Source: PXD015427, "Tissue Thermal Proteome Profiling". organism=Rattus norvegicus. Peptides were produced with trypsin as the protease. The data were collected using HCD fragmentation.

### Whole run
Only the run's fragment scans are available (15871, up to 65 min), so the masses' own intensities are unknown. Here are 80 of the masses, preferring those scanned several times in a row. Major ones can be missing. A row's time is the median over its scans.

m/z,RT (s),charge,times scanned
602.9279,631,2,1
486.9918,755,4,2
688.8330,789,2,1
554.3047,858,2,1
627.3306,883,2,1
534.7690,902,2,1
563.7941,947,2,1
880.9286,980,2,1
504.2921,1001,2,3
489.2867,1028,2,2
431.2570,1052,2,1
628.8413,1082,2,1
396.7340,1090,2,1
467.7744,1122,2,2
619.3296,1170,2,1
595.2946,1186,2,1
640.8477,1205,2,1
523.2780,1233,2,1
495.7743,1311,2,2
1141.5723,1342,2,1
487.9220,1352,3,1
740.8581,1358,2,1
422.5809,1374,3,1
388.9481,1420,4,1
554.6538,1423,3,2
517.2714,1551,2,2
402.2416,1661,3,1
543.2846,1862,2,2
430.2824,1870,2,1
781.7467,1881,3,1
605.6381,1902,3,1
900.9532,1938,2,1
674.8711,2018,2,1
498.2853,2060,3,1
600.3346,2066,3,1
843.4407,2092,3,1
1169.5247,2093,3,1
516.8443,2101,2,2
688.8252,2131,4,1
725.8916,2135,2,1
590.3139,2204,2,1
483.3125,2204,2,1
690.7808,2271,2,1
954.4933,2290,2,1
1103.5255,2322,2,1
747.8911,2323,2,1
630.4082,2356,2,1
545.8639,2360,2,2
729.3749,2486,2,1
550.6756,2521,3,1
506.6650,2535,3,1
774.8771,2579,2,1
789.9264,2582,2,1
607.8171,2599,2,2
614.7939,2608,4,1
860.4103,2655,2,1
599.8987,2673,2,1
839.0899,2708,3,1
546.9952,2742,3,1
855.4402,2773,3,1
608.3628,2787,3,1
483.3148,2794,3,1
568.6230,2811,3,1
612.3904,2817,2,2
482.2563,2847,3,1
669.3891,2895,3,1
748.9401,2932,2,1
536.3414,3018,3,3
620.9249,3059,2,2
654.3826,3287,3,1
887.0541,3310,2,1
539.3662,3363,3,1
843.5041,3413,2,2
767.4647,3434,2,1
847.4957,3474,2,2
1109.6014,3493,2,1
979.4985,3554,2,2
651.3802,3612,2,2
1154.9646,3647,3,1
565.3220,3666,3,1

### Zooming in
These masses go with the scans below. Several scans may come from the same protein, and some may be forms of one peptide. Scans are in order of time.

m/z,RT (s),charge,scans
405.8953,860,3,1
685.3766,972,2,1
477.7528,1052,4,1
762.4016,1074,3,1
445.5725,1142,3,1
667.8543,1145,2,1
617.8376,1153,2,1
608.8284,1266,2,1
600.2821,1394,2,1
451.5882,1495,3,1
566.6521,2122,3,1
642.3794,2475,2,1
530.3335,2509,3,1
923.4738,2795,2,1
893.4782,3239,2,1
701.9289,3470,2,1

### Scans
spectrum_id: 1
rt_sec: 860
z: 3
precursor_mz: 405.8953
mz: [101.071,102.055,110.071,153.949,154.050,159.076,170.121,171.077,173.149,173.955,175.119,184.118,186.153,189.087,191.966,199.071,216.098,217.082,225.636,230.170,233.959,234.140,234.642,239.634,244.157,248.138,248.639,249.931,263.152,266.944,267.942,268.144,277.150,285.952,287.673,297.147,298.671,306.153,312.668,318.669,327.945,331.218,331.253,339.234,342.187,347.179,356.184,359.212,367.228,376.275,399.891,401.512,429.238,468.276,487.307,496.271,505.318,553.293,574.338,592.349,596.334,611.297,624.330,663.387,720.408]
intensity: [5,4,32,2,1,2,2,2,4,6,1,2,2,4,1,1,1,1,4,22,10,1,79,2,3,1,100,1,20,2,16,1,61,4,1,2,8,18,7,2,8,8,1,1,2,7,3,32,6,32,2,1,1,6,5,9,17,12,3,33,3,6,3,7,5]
Assignment: [+229.1629]-EHGASEK[+229.1629]
ID confidence: 99%
Matched peaks: 248.639 b2++; 277.150 b3++; 592.349 y3; 110.071 Imm-H; 376.275 y1; 359.212 b1; 230.170 intact tag; 505.318 y2; 553.293 b3; 496.271 b2; 331.218 a1; 312.668 b4++; 347.179 b5-H2O++; 663.387 y4; 468.276 a2; 487.307 y2-H2O; 720.408 y5; 102.055 Imm-E; 189.087 int. SE-CO; 356.184 b5++; 574.338 y3-H2O; 596.334 a4; 244.157 y2-H2O++; 624.330 b4; 399.891 precursor-H2O+++; 239.634 b2-H2O++; 159.076 int. AS; 268.144 b3-H2O++; 217.082 int. SE; 429.238 y6++; 199.071 int. SE-H2O; 216.098 int. GAS; 287.673 y3-H2O++

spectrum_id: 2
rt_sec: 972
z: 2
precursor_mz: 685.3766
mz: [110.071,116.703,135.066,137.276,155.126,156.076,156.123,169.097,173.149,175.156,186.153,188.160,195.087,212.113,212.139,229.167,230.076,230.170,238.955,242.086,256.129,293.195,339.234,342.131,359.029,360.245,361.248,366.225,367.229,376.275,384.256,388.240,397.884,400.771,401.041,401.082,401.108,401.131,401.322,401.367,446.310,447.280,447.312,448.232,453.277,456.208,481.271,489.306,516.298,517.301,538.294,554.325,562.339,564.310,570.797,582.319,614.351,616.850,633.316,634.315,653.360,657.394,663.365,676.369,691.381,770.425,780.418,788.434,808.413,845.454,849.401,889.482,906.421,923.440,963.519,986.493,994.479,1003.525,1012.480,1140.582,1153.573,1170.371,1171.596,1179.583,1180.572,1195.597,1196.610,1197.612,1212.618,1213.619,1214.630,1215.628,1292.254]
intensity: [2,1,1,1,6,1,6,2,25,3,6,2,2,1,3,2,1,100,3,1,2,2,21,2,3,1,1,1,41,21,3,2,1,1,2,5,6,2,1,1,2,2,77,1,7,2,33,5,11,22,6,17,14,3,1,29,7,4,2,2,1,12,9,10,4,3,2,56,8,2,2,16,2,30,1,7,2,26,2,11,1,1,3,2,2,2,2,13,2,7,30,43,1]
Assignment: [+229.1629]-HNTPEDAK[+229.1629]
ID confidence: 99%
Matched peaks: 230.170 intact tag; 447.312 y2; 788.434 y5; 367.229 b1; 481.271 b2; 923.440 b6; 582.319 b3; 1003.525 y7; 339.234 a1; 376.275 y1; 554.325 a3; 889.482 y6; 562.339 y3; 676.369 precursor-H2O++; 808.413 b5; 453.277 a2; 986.493 y7-NH3; 691.381 y4; 564.310 b3-H2O; 770.425 y5-H2O; 994.479 b7; 110.071 Imm-H; 906.421 b6-NH3; 780.418 a5; 342.131 int. PED

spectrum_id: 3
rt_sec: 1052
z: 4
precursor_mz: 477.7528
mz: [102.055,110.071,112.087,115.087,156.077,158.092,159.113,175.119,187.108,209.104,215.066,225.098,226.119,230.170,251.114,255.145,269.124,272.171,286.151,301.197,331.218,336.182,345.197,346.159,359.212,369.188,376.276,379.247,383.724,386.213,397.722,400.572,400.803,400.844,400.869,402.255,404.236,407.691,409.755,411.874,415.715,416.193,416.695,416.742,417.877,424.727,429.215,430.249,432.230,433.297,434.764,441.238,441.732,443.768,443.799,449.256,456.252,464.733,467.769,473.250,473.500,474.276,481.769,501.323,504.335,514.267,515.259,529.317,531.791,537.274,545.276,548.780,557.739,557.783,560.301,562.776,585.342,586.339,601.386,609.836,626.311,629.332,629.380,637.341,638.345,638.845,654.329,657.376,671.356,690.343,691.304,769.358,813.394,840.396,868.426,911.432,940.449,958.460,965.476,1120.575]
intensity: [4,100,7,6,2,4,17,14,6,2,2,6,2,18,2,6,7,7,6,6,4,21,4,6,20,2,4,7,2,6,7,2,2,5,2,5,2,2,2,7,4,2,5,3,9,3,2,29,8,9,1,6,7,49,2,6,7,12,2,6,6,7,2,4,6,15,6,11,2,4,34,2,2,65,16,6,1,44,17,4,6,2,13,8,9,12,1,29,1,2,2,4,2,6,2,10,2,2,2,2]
Assignment: [+229.1629]-EAVGAHSVAADRENPR
ID confidence: 99%
Matched peaks: 110.071 Imm-H; 557.783 y10++; 586.339 b4; 430.249 b2; 657.376 b5; 336.182 y5++; 359.212 b1; 230.170 intact tag; 159.113 int. SV-CO; 514.267 y9++; 175.119 y1; 629.380 a5; 464.733 y8++; 529.317 b3; 911.432 y8-NH3; 417.877 y11+++; 432.230 b7-H2O++; 112.087 Imm-R-NH3; 272.171 y2; 397.722 b6++; 626.311 y11++; 225.098 int. HS; 386.213 y3; 473.250 precursor-H2O++++; 441.238 b7++; 255.145 y2-NH3; 187.108 int. SV; 515.259 y4; 840.396 y7-NH3; 473.500 precursor-NH3++++; 286.151 int. RE; 402.255 a2; 501.323 a3; 331.218 a1; 158.092 y1-NH3; 769.358 y6-NH3; 102.055 Imm-E; 690.343 y13++; 209.104 int. AH; 548.780 y10-H2O++; 481.769 b8-H2O++; 429.215 y7++; 369.188 y3-NH3; 671.356 y5; 654.329 y5-NH3

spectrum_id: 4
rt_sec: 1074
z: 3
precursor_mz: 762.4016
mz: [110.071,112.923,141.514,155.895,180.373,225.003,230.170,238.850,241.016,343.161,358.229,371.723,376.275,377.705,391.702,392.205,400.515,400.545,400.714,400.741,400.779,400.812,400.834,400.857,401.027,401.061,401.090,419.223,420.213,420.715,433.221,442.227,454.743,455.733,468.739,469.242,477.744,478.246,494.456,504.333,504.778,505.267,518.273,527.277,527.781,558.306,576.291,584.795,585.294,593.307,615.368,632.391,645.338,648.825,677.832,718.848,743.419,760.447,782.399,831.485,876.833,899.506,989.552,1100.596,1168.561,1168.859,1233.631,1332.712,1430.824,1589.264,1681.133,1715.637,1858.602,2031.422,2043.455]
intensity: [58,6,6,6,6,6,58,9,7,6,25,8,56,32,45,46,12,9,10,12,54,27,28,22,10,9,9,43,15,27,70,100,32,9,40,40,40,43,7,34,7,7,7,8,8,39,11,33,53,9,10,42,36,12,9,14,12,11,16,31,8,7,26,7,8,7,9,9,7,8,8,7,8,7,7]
Assignment: [+229.1629]-QAESHTAVDQGTAQQQK[+229.1629]
ID confidence: 99%
Matched peaks: 442.227 b6++; 433.221 b6-H2O++; 230.170 intact tag; 110.071 Imm-H; 376.275 y1; 391.702 b5++; 478.246 b7++ iso1; 632.391 y3; 477.744 b7++; 469.242 b7-H2O++ iso1; 468.739 b7-H2O++; 558.306 b3; 645.338 b4; 504.333 y2; 584.795 b9++; 831.485 y5; 989.552 y7; 358.229 b1; 782.399 b5; 718.848 b12-H2O++; 743.419 y4-NH3; 648.825 b10++; 760.447 y4; 615.368 y3-NH3; 527.781 b8++ iso1; 1168.561 b9; 527.277 b8++; 518.273 b8-H2O++; 1100.596 y8-NH3; 343.161 int. VDQ

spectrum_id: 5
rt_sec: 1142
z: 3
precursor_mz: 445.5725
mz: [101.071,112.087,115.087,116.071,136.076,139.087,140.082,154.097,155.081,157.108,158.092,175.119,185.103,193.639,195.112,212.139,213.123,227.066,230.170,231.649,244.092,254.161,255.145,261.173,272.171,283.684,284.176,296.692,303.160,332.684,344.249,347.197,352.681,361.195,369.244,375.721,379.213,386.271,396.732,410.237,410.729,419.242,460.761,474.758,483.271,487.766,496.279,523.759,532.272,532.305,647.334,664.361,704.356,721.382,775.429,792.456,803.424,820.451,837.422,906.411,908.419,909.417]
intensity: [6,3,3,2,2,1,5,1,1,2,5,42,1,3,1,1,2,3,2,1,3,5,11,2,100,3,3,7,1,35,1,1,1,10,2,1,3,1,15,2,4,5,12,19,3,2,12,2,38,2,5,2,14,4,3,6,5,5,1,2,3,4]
Assignment: [+229.1629]-RYDGVQDPR
ID confidence: 99%
Matched peaks: 272.171 y2; 175.119 y1; 532.272 b7++; 332.684 b3++; 474.758 b6++; 704.356 b4-NH3; 255.145 y2-NH3; 361.195 b4++; 101.071 Imm-Q; 792.456 a5; 803.424 b5-NH3; 254.161 y2-H2O; 158.092 y1-NH3; 820.451 b5; 647.334 b3-NH3; 410.729 b5++; 721.382 b4; 112.087 Imm-R-NH3; 193.639 b1++; 244.092 int. QD; 664.361 b3; 157.108 y1-H2O; 230.170 intact tag; 532.305 b2-NH3; 523.759 b7-NH3++; 136.076 Imm-Y; 386.271 b1; 352.681 b4-NH3++

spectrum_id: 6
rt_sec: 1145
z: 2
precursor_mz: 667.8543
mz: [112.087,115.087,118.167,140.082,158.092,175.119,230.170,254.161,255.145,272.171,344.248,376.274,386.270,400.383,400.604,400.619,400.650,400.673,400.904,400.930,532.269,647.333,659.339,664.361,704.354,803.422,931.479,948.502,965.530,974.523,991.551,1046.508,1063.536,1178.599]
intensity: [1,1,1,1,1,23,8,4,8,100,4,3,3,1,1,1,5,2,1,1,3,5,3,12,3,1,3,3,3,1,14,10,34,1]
The same neutral mass as scan 5, in a different charge state and at about the same time. The peaks in common include that scan's b1, b3, b7++, y1 and y2.
Assignment: [+229.1629]-RYDGVQDPR
ID confidence: 98%
Matched peaks: 272.171 y2; 1063.536 b7; 175.119 y1; 664.361 b3; 1046.508 b7-NH3; 255.145 y2-NH3; 230.170 intact tag; 647.333 b3-NH3; 254.161 y2-H2O; 386.270 b1; 532.269 b7++; 704.354 b4-NH3; 948.502 b6; 659.339 precursor-NH3++; 931.479 b6-NH3; 803.422 b5-NH3; 158.092 y1-NH3; 112.087 Imm-R-NH3

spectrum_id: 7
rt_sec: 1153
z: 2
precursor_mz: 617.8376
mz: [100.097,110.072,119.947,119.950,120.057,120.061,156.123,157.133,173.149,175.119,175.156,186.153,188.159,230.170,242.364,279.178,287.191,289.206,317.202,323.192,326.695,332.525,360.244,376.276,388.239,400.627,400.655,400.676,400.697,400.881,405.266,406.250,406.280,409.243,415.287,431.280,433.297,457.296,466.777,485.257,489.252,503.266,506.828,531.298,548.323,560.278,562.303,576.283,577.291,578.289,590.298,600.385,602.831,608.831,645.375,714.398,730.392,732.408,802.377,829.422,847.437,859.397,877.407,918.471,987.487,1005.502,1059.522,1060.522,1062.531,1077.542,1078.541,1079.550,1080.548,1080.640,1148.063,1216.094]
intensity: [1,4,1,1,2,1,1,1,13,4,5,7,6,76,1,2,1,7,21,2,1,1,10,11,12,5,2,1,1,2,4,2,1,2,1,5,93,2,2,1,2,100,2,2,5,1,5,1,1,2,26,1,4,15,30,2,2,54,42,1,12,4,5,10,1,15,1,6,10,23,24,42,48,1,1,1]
Assignment: [+229.1629]-SAN[+0.9840]SPDGK[+229.1629]
ID confidence: 99%
Matched peaks: 503.266 b3; 433.297 y2; 230.170 intact tag; 732.408 y5; 802.377 b6; 645.375 y4; 590.298 b4; 317.202 b1; 608.831 precursor-H2O++; 847.437 y6; 388.239 b2; 376.276 y1; 918.471 y7; 360.244 a2; 289.206 a1; 548.323 y3; 562.303 a4; 859.397 b7; 714.398 y5-H2O; 323.192 y4++; 531.298 y3-NH3; 415.287 y2-H2O; 485.257 b3-H2O; 829.422 y6-H2O

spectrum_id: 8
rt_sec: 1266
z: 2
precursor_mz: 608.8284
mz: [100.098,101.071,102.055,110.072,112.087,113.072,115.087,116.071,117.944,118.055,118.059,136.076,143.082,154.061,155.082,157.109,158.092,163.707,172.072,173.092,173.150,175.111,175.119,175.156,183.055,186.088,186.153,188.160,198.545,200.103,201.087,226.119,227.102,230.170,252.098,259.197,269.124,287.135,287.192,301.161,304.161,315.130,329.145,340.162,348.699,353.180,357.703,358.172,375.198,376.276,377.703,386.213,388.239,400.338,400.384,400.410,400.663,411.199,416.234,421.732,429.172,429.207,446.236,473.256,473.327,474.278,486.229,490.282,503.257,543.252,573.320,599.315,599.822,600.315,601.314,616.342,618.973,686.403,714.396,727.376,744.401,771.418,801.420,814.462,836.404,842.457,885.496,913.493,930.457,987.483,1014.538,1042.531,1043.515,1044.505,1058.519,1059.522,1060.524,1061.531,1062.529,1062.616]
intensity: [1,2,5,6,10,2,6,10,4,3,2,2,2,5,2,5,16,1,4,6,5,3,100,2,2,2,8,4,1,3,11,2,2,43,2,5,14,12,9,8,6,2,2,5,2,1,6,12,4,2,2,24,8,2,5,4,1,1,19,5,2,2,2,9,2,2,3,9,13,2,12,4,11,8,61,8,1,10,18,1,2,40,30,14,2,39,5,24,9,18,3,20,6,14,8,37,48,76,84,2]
Assignment: [+229.1629]-GEGQLGAAER
ID confidence: 99%
Matched peaks: 175.119 y1; 601.314 b4; 230.170 intact tag; 771.418 b6; 842.457 b7; 801.420 y8; 913.493 b8; 1042.531 b9; 416.234 b2; 714.396 b5; 158.092 y1-NH3; 814.462 a7; 503.257 y5; 358.172 y3-NH3; 573.320 a4; 287.135 y2-NH3; 201.087 int. AE; 599.822 precursor-H2O++; 112.087 Imm-R-NH3; 686.403 a5; 930.457 y9; 287.192 b1; 473.256 b3; 388.239 a2; 600.315 precursor-NH3++; 616.342 y6; 173.092 int. AE-CO; 304.161 y2; 115.087 int. AA-CO; 157.109 y1-H2O; 885.496 a8; 102.055 Imm-E; 259.197 a1; 599.315 y6-NH3; 375.198 y3; 200.103 int. GAA; 1014.538 a9; 486.229 y5-NH3; 429.207 y4-NH3; 329.145 int. GAAE; 186.088 int. GQ; 446.236 y4; 101.071 Imm-Q; 143.082 int. AA; 315.130 int. EGQ; 744.401 y7; 727.376 y7-NH3

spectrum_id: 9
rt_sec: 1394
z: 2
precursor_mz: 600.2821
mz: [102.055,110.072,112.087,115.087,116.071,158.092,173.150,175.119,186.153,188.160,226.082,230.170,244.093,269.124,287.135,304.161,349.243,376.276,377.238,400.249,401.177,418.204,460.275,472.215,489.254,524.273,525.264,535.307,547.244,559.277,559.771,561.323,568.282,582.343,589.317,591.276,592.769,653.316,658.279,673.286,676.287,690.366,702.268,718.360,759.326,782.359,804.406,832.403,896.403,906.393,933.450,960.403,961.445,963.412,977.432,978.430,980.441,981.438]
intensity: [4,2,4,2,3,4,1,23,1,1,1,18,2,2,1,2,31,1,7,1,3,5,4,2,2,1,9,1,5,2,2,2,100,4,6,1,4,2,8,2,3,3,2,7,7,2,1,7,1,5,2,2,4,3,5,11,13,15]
Assignment: [+229.1629]-FM[+15.9949]EENER
ID confidence: 99%
Matched peaks: 568.282 precursor-CH4SO++; 349.243 a1; 175.119 y1; 230.170 intact tag; 658.279 y5-H2O; 718.360 b4-CH4SO; 759.326 y6-CH4SO; 377.238 b1; 832.403 b5-CH4SO; 589.317 b3-CH4SO; 418.204 y3; 547.244 y4; 102.055 Imm-E; 158.092 y1-NH3; 961.445 b6-CH4SO; 460.275 b2-CH4SO; 112.087 Imm-R-NH3; 401.177 y3-NH3; 676.287 y5; 304.161 y2; 653.316 b3; 782.359 b4; 524.273 b2; 896.403 b5; 287.135 y2-NH3; 591.276 precursor-H2O++

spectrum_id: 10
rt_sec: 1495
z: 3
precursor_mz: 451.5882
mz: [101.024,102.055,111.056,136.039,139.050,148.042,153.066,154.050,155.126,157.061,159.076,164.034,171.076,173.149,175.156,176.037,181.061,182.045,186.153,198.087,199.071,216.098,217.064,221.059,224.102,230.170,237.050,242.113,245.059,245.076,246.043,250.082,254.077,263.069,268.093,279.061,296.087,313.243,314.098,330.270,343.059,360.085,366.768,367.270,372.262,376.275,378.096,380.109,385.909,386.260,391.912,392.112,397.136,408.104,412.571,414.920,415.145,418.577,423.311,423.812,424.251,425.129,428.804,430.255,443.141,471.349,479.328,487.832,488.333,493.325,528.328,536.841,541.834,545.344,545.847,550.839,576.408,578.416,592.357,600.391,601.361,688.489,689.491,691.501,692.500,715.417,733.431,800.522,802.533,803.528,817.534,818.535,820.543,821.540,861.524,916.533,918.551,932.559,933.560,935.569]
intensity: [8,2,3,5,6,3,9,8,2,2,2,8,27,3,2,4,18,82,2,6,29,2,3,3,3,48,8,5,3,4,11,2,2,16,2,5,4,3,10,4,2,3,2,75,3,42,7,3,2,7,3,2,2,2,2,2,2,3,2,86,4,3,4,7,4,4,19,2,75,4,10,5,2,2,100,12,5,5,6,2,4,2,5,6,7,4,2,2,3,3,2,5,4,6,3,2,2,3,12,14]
Assignment: [+42.0106]-M[+15.9949]SDDIK[+229.1629]K[+229.1629]
ID confidence: 95%
Matched peaks: 423.812 y3++; 367.270 y2++; 230.170 intact tag; 376.275 y1; 430.255 precursor-CH4SO+++; 443.141 b4-CH4SO; 392.112 b3

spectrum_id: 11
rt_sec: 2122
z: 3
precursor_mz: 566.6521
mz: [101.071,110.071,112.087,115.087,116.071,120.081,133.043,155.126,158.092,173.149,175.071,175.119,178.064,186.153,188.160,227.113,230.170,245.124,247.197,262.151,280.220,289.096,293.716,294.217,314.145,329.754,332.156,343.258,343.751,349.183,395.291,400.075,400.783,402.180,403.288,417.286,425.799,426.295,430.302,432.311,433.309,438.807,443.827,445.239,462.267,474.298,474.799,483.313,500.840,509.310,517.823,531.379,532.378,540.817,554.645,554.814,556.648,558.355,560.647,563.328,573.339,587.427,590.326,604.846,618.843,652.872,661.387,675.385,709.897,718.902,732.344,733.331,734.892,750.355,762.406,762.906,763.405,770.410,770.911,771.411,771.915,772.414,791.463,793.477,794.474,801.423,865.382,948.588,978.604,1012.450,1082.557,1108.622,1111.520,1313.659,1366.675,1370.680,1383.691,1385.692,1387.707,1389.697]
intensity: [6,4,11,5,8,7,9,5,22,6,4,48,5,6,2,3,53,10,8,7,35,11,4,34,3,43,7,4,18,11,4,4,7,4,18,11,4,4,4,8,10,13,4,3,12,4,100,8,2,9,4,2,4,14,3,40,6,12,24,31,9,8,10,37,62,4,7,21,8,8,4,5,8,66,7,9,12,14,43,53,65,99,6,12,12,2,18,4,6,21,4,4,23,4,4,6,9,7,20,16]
Assignment: [+229.1629]-K[+229.1629]VFDC[+57.0215]QLSSR
ID confidence: 99%
Matched peaks: 474.799 b4++; 750.355 y6; 618.843 b6++; 230.170 intact tag; 175.119 y1; 554.814 b5++; 294.217 b1++; 560.647 precursor-H2O+++; 1111.520 y9; 158.092 y1-NH3; 1012.450 y8; 675.385 b7++; 865.382 y7; 343.751 b2++; 462.267 y4; 112.087 Imm-R-NH3; 349.183 y3; 289.096 int. C[+57.0215]Q; 417.286 b3++; 245.124 y2-NH3; 590.326 y5; 133.043 Imm-C(cam); 709.897 b8-H2O++; 718.902 b8++; 587.427 b1; 120.081 Imm-F; 332.156 y3-NH3; 262.151 y2; 101.071 Imm-Q; 733.331 y6-NH3; 948.588 b4; 175.071 int. SS; 402.180 int. C[+57.0215]QL; 732.344 y6-H2O; 1108.622 b5; 445.239 y4-NH3

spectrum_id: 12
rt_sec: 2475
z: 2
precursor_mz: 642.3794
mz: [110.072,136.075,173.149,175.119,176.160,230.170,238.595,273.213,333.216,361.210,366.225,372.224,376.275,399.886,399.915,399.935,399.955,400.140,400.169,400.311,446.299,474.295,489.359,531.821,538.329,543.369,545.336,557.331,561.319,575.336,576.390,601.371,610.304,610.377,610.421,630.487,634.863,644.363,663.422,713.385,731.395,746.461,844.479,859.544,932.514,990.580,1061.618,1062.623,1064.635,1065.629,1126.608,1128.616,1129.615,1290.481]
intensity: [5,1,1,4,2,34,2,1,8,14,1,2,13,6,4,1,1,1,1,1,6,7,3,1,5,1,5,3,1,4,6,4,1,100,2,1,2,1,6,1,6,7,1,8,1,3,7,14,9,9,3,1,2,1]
Assignment: [+229.1629]-MLM[+15.9949]SSIK[+229.1629]
ID confidence: 99%
Matched peaks: 610.377 precursor-CH4SO++; 230.170 intact tag; 361.210 b1; 376.275 y1; 333.216 a1; 859.544 y6-CH4SO; 746.461 y5-CH4SO; 474.295 b2; 731.395 b5-CH4SO; 663.422 y4; 576.390 y3; 446.299 a2; 489.359 y2; 557.331 b3-CH4SO; 844.479 b6-CH4SO; 644.363 b4-CH4SO

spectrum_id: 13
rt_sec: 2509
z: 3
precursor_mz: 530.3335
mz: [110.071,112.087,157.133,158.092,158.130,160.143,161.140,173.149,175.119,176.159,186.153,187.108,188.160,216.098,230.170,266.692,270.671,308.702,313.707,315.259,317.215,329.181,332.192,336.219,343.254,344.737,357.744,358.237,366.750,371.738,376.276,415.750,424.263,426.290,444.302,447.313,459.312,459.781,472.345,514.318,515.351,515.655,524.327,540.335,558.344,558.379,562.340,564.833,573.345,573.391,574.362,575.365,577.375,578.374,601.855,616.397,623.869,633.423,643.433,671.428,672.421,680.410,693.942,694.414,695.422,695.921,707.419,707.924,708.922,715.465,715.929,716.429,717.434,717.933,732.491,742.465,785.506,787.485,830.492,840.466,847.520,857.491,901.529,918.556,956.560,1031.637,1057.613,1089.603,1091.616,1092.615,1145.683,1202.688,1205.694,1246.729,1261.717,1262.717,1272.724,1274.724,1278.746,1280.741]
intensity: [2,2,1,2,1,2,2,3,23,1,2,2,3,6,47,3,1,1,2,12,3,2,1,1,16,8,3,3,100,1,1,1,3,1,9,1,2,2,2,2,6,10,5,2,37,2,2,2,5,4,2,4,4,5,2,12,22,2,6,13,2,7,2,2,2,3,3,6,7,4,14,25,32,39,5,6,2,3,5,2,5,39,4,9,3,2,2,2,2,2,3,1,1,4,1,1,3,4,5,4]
Assignment: [+229.1629]-ITNIADVTK[+229.1629]R
ID confidence: 99%
Matched peaks: 366.750 y4++; 230.170 intact tag; 857.491 b6; 558.344 b3; 175.119 y1; 623.869 y9++; 343.254 b1; 671.428 b4; 616.397 y3-NH3; 315.259 a1; 444.302 b2; 918.556 y6; 742.465 b5; 216.098 int. TN; 515.351 y2-NH3; 643.433 a4; 732.491 y4; 830.492 y5-NH3; 847.520 y5; 573.345 y8++; 524.327 precursor-H2O+++; 901.529 y6-NH3; 715.465 y4-NH3; 1246.729 y9; 317.215 y3++; 357.744 y4-H2O++; 424.263 y5++; 956.560 b7; 266.692 y2++; 1145.683 y8; 358.237 y4-NH3++; 112.087 Imm-R-NH3; 633.423 y3; 158.092 y1-NH3; 459.781 y6++; 459.312 int. TK[+229.1629]; 540.335 b3-H2O; 329.181 int. TNI; 1057.613 b8; 1031.637 y7; 840.466 b6-NH3; 558.379 int. VTK[+229.1629]; 564.833 y8-NH3++; 415.750 y5-NH3++; 426.290 b2-H2O; 308.702 y3-NH3++

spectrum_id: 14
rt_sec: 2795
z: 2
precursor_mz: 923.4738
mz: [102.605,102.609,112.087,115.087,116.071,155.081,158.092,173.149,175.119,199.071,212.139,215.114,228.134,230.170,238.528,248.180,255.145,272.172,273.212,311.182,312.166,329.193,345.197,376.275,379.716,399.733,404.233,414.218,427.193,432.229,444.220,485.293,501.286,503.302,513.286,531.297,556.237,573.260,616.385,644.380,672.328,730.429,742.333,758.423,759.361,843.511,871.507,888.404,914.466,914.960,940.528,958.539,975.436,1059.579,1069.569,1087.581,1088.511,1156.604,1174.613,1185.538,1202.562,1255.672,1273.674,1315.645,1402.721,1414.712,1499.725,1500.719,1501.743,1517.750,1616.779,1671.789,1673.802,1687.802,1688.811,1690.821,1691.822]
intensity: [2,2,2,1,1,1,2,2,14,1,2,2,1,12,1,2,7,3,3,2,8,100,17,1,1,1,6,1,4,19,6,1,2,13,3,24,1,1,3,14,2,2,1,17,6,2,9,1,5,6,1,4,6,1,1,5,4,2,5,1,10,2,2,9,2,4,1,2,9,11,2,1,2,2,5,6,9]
Assignment: [+229.1629]-DSVINLSESVEDGPR
ID confidence: 99%
Matched peaks: 329.193 y3; 531.297 b3; 432.229 b2; 345.197 b1; 758.423 b5; 644.380 b4; 175.119 y1; 503.302 a3; 230.170 intact tag; 1517.750 b12; 1202.562 y11; 1501.743 y14; 1315.645 y12; 871.507 b6; 312.166 y3-NH3; 255.145 y2-NH3; 404.233 a2; 914.960 precursor-NH3++; 975.436 y9; 444.220 y4; 759.361 y7; 1087.581 b8; 914.466 precursor-H2O++; 1174.613 b9; 1088.511 y10; 958.539 b7; 1414.712 y13; 427.193 y4-NH3; 272.172 y2; 513.286 b3-H2O; 616.385 a4; 1402.721 b11; 1156.604 b9-H2O; 158.092 y1-NH3; 730.429 a5; 112.087 Imm-R-NH3; 1255.672 b10-H2O; 311.182 y3-H2O; 843.511 a6; 1500.719 b12-NH3; 672.328 y6; 1273.674 b10; 414.218 b2-H2O; 155.081 int. GP; 1059.579 a8; 1185.538 y11-NH3; 1069.569 b8-H2O; 556.237 y5-NH3; 573.260 y5; 888.404 y8; 228.134 int. IN; 742.333 y7-NH3; 940.528 b7-H2O

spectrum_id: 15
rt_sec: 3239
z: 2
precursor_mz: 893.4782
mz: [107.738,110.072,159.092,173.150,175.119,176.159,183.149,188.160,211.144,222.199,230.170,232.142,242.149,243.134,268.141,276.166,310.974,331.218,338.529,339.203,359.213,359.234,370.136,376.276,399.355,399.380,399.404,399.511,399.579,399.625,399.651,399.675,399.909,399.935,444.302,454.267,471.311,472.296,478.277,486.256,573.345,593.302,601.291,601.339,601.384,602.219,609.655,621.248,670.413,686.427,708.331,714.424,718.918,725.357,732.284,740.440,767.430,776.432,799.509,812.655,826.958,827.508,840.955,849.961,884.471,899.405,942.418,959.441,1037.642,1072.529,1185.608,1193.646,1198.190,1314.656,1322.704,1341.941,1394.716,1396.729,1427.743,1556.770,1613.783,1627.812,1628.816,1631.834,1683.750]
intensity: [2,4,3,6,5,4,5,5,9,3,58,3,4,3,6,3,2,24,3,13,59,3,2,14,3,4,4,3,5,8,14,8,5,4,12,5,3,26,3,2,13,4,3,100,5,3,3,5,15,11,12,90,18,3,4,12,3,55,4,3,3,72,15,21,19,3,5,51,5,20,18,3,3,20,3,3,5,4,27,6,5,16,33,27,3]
Assignment: [+229.1629]-ELEIIPLQRDDES
ID confidence: 99%
Matched peaks: 601.339 b3; 714.424 b4; 827.508 b5; 359.213 b1; 230.170 intact tag; 776.432 b11++; 959.441 y8; 1427.743 y12; 472.296 b2; 331.218 a1; 1072.529 y9; 1314.656 y11; 884.471 precursor-H2O++; 1185.608 y10; 718.918 b10++; 840.955 b12++; 573.345 a3; 339.203 int. PLQ; 444.302 a2; 686.427 a4; 211.144 int. IP; 183.149 int. IP-CO; 942.418 y8-NH3; 621.248 y5; 1037.642 b7; 732.284 y6-NH3; 242.149 int. LQ; 799.509 a5; 767.430 b11-H2O++; 243.134 int. LE; 725.357 int. PLQRDD

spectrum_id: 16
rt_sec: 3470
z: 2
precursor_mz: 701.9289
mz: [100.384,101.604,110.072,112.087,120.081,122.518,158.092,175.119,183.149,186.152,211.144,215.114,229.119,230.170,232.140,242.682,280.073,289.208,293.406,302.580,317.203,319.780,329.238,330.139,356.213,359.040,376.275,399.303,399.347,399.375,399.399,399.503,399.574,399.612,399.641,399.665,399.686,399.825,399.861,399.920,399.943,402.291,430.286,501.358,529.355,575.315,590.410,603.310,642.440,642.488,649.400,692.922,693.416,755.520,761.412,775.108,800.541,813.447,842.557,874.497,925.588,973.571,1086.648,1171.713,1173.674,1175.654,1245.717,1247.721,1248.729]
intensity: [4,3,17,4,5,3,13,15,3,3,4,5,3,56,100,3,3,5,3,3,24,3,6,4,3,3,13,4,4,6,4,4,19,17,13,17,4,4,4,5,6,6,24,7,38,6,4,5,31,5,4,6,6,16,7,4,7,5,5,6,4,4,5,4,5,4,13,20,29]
Assignment: [+229.1629]-SLVIISTLDGR
ID confidence: 99%
Matched peaks: 232.140 y2; 230.170 intact tag; 529.355 b3; 642.440 b4; 317.203 b1; 430.286 b2; 755.520 b5; 175.119 y1; 158.092 y1-NH3; 761.412 y7; 501.358 a3; 693.416 precursor-NH3++; 692.922 precursor-H2O++; 402.291 a2; 874.497 y8; 842.557 b6; 1086.648 y10; 289.208 a1; 215.114 y2-NH3; 112.087 Imm-R-NH3; 1171.713 b9; 330.139 y3-NH3; 973.571 y9; 925.588 b7-H2O; 229.119 int. LD

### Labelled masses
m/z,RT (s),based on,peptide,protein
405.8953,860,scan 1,[+229.1629]-EHGASEK[+229.1629],Focad
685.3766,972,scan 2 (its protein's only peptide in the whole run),[+229.1629]-HNTPEDAK[+229.1629],Stt3a (rests on one peptide)
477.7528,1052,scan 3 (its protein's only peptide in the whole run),[+229.1629]-EAVGAHSVAADRENPR,Crybg3 (rests on one peptide)
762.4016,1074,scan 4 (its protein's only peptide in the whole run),[+229.1629]-QAESHTAVDQGTAQQQK[+229.1629],Mmrn1 (rests on one peptide)
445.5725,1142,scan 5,[+229.1629]-RYDGVQDPR,Pgrmc1
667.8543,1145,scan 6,[+229.1629]-RYDGVQDPR,Pgrmc1
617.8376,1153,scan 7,[+229.1629]-SAN[+0.9840]SPDGK[+229.1629],Eef2
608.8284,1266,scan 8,[+229.1629]-GEGQLGAAER,Eef2
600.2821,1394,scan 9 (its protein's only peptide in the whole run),[+229.1629]-FM[+15.9949]EENER,Bcap29 (rests on one peptide)
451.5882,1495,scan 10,[+42.0106]-M[+15.9949]SDDIK[+229.1629]K[+229.1629],Focad
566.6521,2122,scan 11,[+229.1629]-K[+229.1629]VFDC[+57.0215]QLSSR,Man2a1
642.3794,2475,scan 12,[+229.1629]-MLM[+15.9949]SSIK[+229.1629],Impa1
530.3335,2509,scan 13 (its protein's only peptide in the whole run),[+229.1629]-ITNIADVTK[+229.1629]R,Tyrosine-protein phosphatase non-receptor type substrate 1-like (A0A8I5ZUS5) (rests on one peptide)
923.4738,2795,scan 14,[+229.1629]-DSVINLSESVEDGPR,Man2a1
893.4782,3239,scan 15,[+229.1629]-ELEIIPLQRDDES,Impa1
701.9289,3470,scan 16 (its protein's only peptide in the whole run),[+229.1629]-SLVIISTLDGR,Eif2ak3 (rests on one peptide)

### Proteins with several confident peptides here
- Scans 1 and 10: 2 peptides of Focadhesin (Focad, F1LU27). These scans cover residues 1-7 and 31-37 of its 1798 residues.
- Scans 7 and 8: 2 peptides of Elongation factor 2 (Eef2, P05197). These scans cover residues 240-249 and 276-283 of its 858 residues.
- Scans 11 and 14: 2 peptides of Alpha-mannosidase 2 (Man2a1, P28494). These scans cover residues 74-88 and 1077-1086 of its 1148 residues.
- Scans 12 and 15: 2 peptides of Inositol monophosphatase 1 (Impa1, P97697). These scans cover residues 53-59 and 265-277 of its 277 residues.